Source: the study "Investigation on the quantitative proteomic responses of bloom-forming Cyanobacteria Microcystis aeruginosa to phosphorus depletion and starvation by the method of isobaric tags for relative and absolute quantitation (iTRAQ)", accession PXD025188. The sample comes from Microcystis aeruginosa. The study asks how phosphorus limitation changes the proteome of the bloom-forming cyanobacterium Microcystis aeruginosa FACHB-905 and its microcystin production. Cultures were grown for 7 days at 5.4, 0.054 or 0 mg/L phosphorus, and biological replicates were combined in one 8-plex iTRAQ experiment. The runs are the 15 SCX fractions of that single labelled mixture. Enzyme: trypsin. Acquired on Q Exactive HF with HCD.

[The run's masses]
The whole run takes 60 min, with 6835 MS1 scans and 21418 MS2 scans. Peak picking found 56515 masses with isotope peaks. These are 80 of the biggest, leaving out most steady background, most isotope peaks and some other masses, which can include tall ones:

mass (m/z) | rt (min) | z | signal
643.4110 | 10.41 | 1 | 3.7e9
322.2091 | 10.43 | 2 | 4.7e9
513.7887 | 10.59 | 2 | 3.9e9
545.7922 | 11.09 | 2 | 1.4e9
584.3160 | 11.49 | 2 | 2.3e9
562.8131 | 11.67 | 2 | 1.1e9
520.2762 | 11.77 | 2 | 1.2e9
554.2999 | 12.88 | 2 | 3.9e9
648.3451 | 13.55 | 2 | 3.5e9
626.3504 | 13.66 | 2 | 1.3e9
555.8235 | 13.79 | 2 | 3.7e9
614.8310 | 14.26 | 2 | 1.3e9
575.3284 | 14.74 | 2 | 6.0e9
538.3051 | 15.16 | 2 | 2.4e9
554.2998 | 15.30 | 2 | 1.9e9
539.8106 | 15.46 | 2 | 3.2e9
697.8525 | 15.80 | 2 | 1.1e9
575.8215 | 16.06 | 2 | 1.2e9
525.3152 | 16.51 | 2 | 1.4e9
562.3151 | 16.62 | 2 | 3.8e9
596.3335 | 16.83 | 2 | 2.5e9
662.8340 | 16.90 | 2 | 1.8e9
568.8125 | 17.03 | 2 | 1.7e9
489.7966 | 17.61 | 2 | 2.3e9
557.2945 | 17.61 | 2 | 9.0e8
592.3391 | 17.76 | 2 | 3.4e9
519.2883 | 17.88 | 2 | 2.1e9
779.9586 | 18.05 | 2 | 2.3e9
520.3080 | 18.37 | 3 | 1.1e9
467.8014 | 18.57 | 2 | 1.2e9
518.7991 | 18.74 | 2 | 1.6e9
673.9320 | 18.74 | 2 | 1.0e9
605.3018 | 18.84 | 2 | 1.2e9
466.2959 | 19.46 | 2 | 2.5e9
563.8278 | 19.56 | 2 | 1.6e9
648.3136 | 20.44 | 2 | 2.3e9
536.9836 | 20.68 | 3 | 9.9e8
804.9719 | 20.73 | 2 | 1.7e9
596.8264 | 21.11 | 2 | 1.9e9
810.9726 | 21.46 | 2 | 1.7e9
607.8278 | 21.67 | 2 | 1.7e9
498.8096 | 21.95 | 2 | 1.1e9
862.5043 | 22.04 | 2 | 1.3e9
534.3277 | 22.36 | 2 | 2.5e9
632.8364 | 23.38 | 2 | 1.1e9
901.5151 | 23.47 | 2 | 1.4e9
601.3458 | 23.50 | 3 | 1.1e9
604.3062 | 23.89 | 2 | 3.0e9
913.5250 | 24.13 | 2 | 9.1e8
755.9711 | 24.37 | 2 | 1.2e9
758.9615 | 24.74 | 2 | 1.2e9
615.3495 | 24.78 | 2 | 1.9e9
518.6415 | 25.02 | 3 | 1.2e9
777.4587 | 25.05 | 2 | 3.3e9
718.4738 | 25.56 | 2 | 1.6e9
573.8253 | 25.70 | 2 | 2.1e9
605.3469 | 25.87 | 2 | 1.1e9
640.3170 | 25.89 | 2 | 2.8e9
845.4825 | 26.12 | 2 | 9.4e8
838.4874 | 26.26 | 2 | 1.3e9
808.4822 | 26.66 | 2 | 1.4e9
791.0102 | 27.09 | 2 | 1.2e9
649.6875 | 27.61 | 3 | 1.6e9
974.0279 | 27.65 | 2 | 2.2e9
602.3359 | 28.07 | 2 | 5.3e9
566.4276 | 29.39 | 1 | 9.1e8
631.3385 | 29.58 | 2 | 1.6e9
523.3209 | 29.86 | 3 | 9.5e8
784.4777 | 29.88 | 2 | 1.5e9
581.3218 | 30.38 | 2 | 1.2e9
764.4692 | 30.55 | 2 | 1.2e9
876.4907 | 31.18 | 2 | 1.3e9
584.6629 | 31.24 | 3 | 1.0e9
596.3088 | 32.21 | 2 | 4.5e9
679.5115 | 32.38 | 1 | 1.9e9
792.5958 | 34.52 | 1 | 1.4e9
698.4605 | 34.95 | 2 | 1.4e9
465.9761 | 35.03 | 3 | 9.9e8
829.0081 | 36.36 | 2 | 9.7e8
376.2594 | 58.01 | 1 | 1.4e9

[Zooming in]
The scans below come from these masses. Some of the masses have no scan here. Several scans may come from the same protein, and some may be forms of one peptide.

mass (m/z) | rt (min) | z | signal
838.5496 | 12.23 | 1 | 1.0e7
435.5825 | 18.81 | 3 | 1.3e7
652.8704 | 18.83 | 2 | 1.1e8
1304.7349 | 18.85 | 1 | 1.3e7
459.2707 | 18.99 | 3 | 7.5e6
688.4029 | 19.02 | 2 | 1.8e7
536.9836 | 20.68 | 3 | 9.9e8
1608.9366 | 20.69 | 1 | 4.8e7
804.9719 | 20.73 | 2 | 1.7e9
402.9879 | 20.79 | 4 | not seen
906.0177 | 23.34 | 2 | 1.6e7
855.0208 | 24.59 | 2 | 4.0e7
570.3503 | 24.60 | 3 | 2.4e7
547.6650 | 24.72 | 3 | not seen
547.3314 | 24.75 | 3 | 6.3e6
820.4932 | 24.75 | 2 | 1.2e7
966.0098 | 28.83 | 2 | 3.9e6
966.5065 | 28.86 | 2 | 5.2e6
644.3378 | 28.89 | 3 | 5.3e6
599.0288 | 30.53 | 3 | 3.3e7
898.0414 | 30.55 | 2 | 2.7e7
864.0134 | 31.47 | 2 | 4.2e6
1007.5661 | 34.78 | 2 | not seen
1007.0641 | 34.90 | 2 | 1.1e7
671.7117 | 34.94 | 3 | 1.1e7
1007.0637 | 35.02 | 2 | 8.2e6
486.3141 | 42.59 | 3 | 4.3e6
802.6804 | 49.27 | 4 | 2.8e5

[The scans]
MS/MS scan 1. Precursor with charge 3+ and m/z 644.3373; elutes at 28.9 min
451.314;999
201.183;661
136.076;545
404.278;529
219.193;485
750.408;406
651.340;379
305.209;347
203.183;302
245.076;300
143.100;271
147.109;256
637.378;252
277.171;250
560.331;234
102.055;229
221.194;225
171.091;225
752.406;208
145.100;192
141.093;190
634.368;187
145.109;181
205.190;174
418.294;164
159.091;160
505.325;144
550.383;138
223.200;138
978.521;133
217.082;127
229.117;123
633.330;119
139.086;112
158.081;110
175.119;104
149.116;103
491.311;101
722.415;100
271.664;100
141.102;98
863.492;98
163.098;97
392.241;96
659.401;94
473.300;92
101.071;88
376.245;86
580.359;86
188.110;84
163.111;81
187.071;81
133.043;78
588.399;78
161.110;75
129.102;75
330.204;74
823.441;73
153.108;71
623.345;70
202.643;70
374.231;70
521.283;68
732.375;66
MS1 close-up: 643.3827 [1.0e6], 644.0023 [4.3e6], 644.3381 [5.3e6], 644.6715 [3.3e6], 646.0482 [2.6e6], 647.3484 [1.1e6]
Top hit: [iTRAQ8plex]-VSC[Carbamidomethyl]VIDEADGEK[iTRAQ8plex] via the M+1 peak (confident, 99%)
Peaks accounted for:
451.314: y1
404.278: b1
750.408: b4
651.340: b3
305.209: intact tag
637.378: y3
102.055: imm E
752.406: y4
978.521: b6
633.330: b3-H2O
491.311: b2
722.415: a4
863.492: b5
473.300: b2-H2O
580.359: y2
133.043: imm C(cam)
823.441: y5
623.345: a3

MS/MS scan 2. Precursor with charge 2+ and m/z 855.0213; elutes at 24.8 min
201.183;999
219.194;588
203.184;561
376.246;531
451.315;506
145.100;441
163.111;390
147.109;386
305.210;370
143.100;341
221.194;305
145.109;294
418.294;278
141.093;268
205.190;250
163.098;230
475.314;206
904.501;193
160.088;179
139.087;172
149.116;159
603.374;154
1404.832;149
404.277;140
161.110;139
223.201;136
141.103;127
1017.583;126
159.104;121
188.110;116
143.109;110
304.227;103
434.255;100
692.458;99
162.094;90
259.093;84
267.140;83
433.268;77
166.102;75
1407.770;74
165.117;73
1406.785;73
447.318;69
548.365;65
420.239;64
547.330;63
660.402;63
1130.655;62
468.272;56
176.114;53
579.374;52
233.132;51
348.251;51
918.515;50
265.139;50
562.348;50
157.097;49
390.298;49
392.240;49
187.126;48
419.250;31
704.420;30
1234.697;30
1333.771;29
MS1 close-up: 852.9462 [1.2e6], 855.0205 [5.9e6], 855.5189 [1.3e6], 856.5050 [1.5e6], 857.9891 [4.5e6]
Top hit: [iTRAQ8plex]-AVQTAEILQK[iTRAQ8plex] (confident, 99%)
Peaks accounted for:
376.246: b1
451.315: y1
305.210: intact tag
475.314: b2
904.501: b6
603.374: b3
1017.583: b7
692.458: y3
447.318: a2
1130.655: b8
579.374: y2
348.251: a1
562.348: y2-NH3
704.420: b4

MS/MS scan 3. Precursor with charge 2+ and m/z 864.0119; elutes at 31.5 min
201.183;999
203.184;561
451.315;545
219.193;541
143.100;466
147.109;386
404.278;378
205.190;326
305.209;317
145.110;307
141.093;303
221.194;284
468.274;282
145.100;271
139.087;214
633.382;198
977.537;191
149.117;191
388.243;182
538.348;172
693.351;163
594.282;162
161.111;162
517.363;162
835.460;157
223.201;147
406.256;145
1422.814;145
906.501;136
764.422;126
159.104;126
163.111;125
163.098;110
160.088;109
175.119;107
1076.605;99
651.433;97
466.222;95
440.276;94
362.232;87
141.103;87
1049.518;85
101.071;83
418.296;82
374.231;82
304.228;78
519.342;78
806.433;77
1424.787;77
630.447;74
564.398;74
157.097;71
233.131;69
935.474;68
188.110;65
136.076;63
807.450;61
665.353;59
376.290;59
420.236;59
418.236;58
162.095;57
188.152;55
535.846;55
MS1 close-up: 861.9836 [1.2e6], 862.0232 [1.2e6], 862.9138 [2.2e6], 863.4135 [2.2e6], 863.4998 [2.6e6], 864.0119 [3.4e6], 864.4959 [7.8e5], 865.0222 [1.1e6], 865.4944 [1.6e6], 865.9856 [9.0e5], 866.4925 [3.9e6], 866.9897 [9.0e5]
Top hit: [iTRAQ8plex]-TLNMAAAVISK[iTRAQ8plex] (probable, 90%)
Peaks accounted for:
451.315: y1
305.209: intact tag
633.382: b3
977.537: b7
538.348: y2
835.460: b5
406.256: b1
906.501: b6
764.422: b4
1076.605: b8
651.433: y3
519.342: b2

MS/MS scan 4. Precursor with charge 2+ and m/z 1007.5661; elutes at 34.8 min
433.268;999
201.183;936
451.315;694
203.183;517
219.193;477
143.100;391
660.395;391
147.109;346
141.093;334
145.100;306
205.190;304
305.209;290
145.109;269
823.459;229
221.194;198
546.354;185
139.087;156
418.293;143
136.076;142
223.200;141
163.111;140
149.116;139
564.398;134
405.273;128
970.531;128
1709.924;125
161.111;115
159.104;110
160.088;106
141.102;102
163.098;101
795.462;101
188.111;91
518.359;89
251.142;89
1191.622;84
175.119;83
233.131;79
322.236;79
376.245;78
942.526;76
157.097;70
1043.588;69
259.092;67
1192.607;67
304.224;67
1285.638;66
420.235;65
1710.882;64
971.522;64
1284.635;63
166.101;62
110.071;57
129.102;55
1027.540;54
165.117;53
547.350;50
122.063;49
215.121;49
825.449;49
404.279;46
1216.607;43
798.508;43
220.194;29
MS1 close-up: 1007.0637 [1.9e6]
Top hit: [iTRAQ8plex]-QLNYFGTSSFIK[iTRAQ8plex] via the M+1 peak (confident, 99%)
Peaks accounted for:
433.268: b1
451.315: y1
660.395: b3
305.209: intact tag
823.459: b4
546.354: b2
136.076: imm Y
564.398: y2
405.273: a1
970.531: b5
795.462: a4
518.359: a2
942.526: a5
1043.588: y7
1285.638: b9-NH3
1284.635: b9-H2O
1027.540: b6
798.508: y4

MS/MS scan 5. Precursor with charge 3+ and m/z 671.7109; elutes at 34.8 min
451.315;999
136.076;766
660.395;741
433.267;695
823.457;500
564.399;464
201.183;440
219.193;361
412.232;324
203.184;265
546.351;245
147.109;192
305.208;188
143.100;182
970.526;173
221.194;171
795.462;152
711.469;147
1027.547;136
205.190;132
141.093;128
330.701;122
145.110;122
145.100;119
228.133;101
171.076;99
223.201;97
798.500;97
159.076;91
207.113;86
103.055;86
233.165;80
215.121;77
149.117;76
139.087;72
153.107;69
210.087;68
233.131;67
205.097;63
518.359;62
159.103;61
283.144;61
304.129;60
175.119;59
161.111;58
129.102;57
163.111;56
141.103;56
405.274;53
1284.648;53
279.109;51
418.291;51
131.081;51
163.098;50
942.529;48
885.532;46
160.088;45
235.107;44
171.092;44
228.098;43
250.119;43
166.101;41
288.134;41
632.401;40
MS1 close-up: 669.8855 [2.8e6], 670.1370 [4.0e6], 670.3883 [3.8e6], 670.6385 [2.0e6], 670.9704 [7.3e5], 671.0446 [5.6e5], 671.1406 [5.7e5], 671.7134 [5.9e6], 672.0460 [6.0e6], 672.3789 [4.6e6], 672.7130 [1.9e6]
Top hit: [iTRAQ8plex]-QLNYFGTSSFIK[iTRAQ8plex] (confident, 99%)
Peaks accounted for:
451.315: y1
136.076: imm Y
660.395: b3
433.267: b1
823.457: b4
564.399: y2
546.351: b2
305.208: intact tag
970.526: b5
795.462: a4
711.469: y3
1027.547: b6
228.133: internal-LN
798.500: y4
159.076: internal-GT
207.113: internal-SF-CO
205.097: internal-FG
518.359: a2
405.274: a1
1284.648: b9-H2O
131.081: internal-GT-CO
942.529: a5
885.532: y5
235.107: internal-SF
632.401: a3

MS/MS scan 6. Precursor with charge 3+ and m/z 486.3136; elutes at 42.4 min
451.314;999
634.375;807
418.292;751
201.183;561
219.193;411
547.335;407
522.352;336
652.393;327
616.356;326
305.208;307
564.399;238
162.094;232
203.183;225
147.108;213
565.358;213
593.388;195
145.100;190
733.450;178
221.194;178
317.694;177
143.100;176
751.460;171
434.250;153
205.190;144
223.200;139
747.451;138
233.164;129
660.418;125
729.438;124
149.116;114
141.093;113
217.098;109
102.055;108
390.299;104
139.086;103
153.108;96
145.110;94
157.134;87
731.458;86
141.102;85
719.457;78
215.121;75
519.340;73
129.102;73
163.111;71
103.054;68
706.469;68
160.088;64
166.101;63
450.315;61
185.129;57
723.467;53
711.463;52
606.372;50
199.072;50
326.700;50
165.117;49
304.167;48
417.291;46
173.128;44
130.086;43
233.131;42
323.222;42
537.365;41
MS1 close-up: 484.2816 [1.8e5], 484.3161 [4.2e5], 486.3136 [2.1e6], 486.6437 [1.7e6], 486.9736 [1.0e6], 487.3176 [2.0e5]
Top hit: [iTRAQ8plex]-IFSVLAAK[iTRAQ8plex] (confident, 99%)
Peaks accounted for:
451.314: y1
634.375: b3-H2O
418.292: b1
522.352: y2
652.393: b3
305.208: intact tag
565.358: b2
593.388: y3
733.450: b4-H2O
751.460: b4
390.299: a1
706.469: y4
723.467: a4
537.365: a2

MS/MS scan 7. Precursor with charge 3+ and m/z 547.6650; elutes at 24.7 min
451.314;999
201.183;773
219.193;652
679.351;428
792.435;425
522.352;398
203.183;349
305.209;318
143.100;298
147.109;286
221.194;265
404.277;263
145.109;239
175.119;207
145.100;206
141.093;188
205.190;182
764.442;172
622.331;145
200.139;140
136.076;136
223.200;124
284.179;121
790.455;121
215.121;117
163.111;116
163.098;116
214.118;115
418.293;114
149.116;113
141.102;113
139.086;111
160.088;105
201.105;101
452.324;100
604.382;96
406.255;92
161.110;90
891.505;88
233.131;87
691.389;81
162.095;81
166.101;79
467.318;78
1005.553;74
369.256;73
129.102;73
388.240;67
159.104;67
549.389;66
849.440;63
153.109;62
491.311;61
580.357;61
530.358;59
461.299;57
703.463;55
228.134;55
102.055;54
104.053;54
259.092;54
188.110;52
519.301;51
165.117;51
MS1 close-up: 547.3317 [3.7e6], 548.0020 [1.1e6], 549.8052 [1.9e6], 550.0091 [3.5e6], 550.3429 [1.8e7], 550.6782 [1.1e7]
Top hit: [iTRAQ8plex]-TTDGLVNLAK[iTRAQ8plex] via the M+1 peak (confident, 99%)
Peaks accounted for:
451.314: y1
679.351: b4
792.435: b5
522.352: y2
305.209: intact tag
764.442: a5
622.331: b3
406.255: b1
891.505: b6
1005.553: b7

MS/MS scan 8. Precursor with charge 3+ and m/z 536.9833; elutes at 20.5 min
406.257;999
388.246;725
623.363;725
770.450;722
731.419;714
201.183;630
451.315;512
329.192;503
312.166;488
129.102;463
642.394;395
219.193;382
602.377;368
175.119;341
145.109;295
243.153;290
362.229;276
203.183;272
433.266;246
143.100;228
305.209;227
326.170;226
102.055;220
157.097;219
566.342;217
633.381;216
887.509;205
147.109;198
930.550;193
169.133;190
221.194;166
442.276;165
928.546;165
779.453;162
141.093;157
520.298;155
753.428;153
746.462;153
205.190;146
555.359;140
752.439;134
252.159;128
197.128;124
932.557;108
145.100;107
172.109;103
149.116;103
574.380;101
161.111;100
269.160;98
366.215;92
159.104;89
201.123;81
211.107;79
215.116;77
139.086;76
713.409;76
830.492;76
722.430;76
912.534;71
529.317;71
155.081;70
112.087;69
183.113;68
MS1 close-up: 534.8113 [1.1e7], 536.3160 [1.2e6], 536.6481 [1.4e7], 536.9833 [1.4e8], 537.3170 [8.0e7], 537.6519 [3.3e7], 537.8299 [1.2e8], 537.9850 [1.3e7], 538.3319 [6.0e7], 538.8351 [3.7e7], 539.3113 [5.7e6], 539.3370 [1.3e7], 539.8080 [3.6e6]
Top hit: [iTRAQ8plex]-TPVEVGVGDK[iTRAQ8plex] (confident, 99%)
Peaks accounted for:
406.257: b1
623.363: y3
731.419: b4
451.315: y1
602.377: b3
305.209: intact tag
326.170: internal-PVE
102.055: imm E
566.342: y2
887.509: b6
779.453: y5
574.380: a3
713.409: b4-H2O
830.492: b5
722.430: y4

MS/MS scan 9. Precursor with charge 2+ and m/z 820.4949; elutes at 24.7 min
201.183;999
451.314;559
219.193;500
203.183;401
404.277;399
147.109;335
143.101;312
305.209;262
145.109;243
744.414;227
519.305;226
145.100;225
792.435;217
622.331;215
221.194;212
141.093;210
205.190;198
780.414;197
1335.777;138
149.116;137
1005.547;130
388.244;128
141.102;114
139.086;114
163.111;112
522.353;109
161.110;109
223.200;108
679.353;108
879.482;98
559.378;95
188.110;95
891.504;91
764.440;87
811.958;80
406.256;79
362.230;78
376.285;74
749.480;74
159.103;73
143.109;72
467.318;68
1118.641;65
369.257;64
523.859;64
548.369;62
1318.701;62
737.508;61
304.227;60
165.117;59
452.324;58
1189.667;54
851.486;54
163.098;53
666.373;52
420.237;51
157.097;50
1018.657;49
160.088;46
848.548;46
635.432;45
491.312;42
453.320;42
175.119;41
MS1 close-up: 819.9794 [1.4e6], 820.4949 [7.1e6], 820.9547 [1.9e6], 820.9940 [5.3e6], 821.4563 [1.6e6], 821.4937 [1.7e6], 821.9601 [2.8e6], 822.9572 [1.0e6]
Top hit: [iTRAQ8plex]-TTDGLVNLAK[iTRAQ8plex] (confident, 99%)
Peaks accounted for:
451.314: y1
305.209: intact tag
792.435: b5
622.331: b3
1005.547: b7
522.353: y2
679.353: b4
891.504: b6
764.440: a5
406.256: b1
749.480: y4
1118.641: b8
1189.667: b9
1018.657: y7
848.548: y5
635.432: y3

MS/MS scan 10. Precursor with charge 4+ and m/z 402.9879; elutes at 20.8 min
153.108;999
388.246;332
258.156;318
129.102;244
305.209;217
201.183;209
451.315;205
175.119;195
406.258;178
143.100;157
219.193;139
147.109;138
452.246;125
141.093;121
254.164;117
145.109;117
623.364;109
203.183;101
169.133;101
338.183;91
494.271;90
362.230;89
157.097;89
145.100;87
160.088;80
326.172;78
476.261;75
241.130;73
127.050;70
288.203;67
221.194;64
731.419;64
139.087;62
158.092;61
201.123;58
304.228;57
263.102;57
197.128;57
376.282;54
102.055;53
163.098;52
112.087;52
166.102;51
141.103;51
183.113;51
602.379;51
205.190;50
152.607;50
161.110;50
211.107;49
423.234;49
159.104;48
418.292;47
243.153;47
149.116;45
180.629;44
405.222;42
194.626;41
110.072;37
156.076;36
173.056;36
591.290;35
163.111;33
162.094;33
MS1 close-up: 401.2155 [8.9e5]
Same neutral mass as scan 8, at another charge and at about the same time. The peaks in common include scan 8's b1, b3, b4, y1 and y3.
Top hit: [iTRAQ8plex]-TPVEVGVGDK[iTRAQ8plex] (probable, 90%)
Peaks accounted for:
305.209: intact tag
451.315: y1
406.258: b1
623.364: y3
731.419: b4
102.055: imm E
602.379: b3

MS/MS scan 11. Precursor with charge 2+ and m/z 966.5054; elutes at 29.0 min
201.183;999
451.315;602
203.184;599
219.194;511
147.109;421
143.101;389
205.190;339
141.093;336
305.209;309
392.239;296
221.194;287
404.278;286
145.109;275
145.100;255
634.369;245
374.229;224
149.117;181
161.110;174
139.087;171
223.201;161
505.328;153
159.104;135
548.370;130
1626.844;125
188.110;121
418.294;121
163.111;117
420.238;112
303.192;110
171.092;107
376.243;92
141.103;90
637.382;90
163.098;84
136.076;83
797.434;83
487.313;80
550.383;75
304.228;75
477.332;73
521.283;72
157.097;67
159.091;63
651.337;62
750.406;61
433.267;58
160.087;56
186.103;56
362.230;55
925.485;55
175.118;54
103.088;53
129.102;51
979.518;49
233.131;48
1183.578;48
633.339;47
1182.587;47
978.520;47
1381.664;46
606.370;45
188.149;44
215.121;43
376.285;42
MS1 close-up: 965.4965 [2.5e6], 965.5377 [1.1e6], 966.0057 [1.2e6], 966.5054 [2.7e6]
Top hit: [iTRAQ8plex]-VSC[Carbamidomethyl]VIDEADGEK[iTRAQ8plex] via the M+2 peak (likely, 75%)
Peaks accounted for:
451.315: y1
305.209: intact tag
404.278: b1
637.382: y3
651.337: b3
750.406: b4
979.518: b6 iso1
978.520: b6
376.285: a1

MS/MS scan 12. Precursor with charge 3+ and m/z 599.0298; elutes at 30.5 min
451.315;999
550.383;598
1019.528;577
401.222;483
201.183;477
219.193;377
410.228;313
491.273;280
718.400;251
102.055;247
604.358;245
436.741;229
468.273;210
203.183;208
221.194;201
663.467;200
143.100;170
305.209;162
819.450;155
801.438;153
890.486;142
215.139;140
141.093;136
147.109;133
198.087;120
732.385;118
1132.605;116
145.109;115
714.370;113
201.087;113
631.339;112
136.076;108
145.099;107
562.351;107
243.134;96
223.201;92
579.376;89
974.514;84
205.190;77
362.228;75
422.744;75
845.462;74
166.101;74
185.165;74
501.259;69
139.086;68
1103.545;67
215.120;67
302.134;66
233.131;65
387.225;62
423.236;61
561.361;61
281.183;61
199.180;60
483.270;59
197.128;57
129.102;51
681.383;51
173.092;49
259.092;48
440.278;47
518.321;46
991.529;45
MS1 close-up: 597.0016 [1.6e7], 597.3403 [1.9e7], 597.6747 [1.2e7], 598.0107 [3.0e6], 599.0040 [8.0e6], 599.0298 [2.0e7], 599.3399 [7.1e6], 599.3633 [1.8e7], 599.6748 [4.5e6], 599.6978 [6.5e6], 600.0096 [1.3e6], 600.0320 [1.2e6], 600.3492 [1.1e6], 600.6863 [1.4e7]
Top hit: [iTRAQ8plex]-GELNTAELLVK[iTRAQ8plex] (confident, 99%)
Peaks accounted for:
451.315: y1
550.383: y2
1019.528: b7
491.273: b2
718.400: b4
102.055: imm E
604.358: b3
663.467: y3
305.209: intact tag
819.450: b5
801.438: b5-H2O
890.486: b6
1132.605: b8
362.228: b1
302.134: internal-TAE
991.529: a7

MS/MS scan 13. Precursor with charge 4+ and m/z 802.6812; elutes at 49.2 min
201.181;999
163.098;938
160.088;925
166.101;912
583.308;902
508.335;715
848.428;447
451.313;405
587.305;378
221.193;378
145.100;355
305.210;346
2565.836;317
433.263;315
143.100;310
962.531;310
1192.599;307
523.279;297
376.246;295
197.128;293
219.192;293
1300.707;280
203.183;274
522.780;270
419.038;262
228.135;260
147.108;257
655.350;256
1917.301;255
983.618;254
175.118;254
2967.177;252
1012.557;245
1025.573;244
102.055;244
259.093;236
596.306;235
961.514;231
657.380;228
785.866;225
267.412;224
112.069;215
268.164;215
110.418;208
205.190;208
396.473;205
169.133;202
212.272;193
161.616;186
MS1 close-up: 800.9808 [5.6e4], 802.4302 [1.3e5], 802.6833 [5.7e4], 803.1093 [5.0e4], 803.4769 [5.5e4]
Top hit: [iTRAQ8plex]-ANASEALTEFATALNIPVANTFM[Oxidation]GK[iTRAQ8plex] via the M+2 peak (possible, 55%)
Peaks accounted for:
508.335: y2
848.428: b6
451.313: y1
305.210: intact tag
376.246: b1
102.055: imm E
961.514: b7

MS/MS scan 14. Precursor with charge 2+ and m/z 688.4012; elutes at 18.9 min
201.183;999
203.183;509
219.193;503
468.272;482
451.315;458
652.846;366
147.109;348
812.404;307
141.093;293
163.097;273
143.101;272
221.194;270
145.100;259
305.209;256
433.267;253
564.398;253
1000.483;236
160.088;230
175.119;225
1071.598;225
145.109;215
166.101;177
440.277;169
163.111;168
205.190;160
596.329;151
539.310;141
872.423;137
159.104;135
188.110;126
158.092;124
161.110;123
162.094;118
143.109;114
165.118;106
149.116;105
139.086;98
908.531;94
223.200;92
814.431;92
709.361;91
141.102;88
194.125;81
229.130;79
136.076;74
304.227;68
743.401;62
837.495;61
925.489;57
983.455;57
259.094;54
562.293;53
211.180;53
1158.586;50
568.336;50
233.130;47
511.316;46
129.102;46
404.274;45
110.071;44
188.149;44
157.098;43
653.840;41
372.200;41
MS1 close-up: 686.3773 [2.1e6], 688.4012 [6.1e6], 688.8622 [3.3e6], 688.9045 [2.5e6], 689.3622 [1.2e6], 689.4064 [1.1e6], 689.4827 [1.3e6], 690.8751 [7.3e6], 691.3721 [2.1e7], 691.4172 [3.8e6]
Top hit: [iTRAQ8plex]-YAGTDIK[iTRAQ8plex] (probable, 95%)
Peaks accounted for:
468.272: b1
451.315: y1
812.404: b5
305.209: intact tag
564.398: y2
440.277: a1
596.329: b3
539.310: b2
908.531: y6
136.076: imm Y
837.495: y5
925.489: b6
568.336: a3
511.316: a2

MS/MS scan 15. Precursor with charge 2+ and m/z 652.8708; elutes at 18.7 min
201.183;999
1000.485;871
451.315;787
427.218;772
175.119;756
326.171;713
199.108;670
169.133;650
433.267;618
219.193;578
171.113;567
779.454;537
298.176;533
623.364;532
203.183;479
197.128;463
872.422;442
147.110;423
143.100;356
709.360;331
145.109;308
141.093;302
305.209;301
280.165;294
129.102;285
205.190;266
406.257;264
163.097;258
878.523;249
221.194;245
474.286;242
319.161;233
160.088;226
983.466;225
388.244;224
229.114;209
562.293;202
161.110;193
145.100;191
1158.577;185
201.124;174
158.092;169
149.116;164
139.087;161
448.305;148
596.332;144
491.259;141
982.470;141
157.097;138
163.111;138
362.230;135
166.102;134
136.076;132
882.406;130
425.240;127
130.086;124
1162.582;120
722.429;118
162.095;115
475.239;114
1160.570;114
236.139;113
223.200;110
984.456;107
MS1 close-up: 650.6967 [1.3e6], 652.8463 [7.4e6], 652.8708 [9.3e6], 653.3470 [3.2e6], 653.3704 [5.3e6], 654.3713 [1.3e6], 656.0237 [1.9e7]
Against scan 10, the neutral mass is about 304.20 Da lighter. The peaks in common include that scan's y1 and y3. Moved by the same mass: scan 10's b3 to 298.176, b4 to 427.218.
Top hit: TPVEVGVGDK[iTRAQ8plex] (confident, 99%)
Peaks accounted for:
451.315: y1
427.218: b4
326.171: internal-PVE
199.108: b2
171.113: a2
779.454: y5
298.176: b3
623.364: y3
305.209: intact tag
280.165: b3-H2O
878.523: y6
425.240: internal-PVEV
722.429: y4

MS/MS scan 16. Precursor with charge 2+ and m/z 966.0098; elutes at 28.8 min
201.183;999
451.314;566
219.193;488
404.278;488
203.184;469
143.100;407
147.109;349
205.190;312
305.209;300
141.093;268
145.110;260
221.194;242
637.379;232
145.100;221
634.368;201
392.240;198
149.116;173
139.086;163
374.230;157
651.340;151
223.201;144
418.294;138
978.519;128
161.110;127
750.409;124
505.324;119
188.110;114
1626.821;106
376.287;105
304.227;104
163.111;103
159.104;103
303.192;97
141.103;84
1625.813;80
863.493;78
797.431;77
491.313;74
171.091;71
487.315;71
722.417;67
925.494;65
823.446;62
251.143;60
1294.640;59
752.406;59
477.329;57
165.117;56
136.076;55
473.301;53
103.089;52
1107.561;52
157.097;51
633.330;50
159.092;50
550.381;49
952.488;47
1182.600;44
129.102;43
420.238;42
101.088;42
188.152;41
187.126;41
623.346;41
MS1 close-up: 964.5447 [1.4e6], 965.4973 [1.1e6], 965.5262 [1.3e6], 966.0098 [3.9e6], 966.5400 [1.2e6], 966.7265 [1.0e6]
Top hit: [iTRAQ8plex]-VSC[Carbamidomethyl]VIDEADGEK[iTRAQ8plex] via the M+1 peak (confident, 99%)
Peaks accounted for:
451.314: y1
404.278: b1
305.209: intact tag
637.379: y3
651.340: b3
978.519: b6
750.409: b4
376.287: a1
863.493: b5
491.313: b2
722.417: a4
823.446: y5
752.406: y4
473.301: b2-H2O
1107.561: b7
633.330: b3-H2O
952.488: y6
623.346: a3

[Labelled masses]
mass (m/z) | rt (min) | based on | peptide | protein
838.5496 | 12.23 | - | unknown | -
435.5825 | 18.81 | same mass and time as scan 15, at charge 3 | TPVEVGVGDK[iTRAQ8plex] | groES
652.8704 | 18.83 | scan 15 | TPVEVGVGDK[iTRAQ8plex] | groES
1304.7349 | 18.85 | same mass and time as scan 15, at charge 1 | TPVEVGVGDK[iTRAQ8plex] | groES
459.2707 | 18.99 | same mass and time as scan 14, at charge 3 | [iTRAQ8plex]-YAGTDIK[iTRAQ8plex] | groES
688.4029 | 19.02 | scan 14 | [iTRAQ8plex]-YAGTDIK[iTRAQ8plex] | groES
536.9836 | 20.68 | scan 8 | [iTRAQ8plex]-TPVEVGVGDK[iTRAQ8plex] | groES
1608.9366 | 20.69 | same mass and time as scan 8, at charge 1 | [iTRAQ8plex]-TPVEVGVGDK[iTRAQ8plex] | groES
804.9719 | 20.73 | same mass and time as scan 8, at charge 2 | [iTRAQ8plex]-TPVEVGVGDK[iTRAQ8plex] | groES
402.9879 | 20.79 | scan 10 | [iTRAQ8plex]-TPVEVGVGDK[iTRAQ8plex] | groES
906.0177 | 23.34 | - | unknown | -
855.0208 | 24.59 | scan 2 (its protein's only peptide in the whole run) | [iTRAQ8plex]-AVQTAEILQK[iTRAQ8plex] | SixA type phosphohistidine phosphatase (B0JP04) (rests on one peptide)
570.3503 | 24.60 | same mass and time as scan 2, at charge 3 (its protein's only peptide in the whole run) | [iTRAQ8plex]-AVQTAEILQK[iTRAQ8plex] | SixA type phosphohistidine phosphatase (B0JP04) (rests on one peptide)
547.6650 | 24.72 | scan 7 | [iTRAQ8plex]-TTDGLVNLAK[iTRAQ8plex] via the M+1 peak | aspartate kinase (B0JW35)
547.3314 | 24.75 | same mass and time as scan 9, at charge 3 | [iTRAQ8plex]-TTDGLVNLAK[iTRAQ8plex] | aspartate kinase (B0JW35)
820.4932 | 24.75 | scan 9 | [iTRAQ8plex]-TTDGLVNLAK[iTRAQ8plex] | aspartate kinase (B0JW35)
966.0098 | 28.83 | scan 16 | [iTRAQ8plex]-VSC[Carbamidomethyl]VIDEADGEK[iTRAQ8plex] via the M+1 peak | aspartate kinase (B0JW35)
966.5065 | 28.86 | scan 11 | [iTRAQ8plex]-VSC[Carbamidomethyl]VIDEADGEK[iTRAQ8plex] via the M+2 peak (uncertain) | aspartate kinase (B0JW35), if the peptide is right
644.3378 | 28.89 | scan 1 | [iTRAQ8plex]-VSC[Carbamidomethyl]VIDEADGEK[iTRAQ8plex] via the M+1 peak | aspartate kinase (B0JW35)
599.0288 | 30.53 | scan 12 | [iTRAQ8plex]-GELNTAELLVK[iTRAQ8plex] | ilvB
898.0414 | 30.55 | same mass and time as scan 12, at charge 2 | [iTRAQ8plex]-GELNTAELLVK[iTRAQ8plex] | ilvB
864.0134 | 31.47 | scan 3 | [iTRAQ8plex]-TLNMAAAVISK[iTRAQ8plex] | ilvB
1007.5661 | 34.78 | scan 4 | [iTRAQ8plex]-QLNYFGTSSFIK[iTRAQ8plex] via the M+1 peak | ilvB
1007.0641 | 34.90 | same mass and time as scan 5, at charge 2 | [iTRAQ8plex]-QLNYFGTSSFIK[iTRAQ8plex] | ilvB
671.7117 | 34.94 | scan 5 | [iTRAQ8plex]-QLNYFGTSSFIK[iTRAQ8plex] | ilvB
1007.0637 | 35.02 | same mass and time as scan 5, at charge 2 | [iTRAQ8plex]-QLNYFGTSSFIK[iTRAQ8plex] | ilvB
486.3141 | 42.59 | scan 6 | [iTRAQ8plex]-IFSVLAAK[iTRAQ8plex] | aspartate kinase (B0JW35)
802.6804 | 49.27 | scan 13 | [iTRAQ8plex]-ANASEALTEFATALNIPVANTFM[Oxidation]GK[iTRAQ8plex] via the M+2 peak (uncertain) | ilvB, if the peptide is right

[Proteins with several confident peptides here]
- Scans 1, 6, 7, 9 and 16: 3 peptides of aspartate kinase (MAE_49560, B0JW35). These scans cover residues 46-55, 396-407 and 463-470 of its 601 residues. Scan 11 may belong here too.
- Scans 3, 4, 5 and 12: 3 peptides of Acetolactate synthase (ilvB, B0JPB2). These scans cover residues 2-12, 188-198 and 472-483 of its 550 residues. Scan 13 may belong here too.
- Scans 8, 10, 14 and 15: 2 peptides of Co-chaperonin GroES (groES, B0JUI1). These scans cover residues 63-72 and 78-84 of its 103 residues.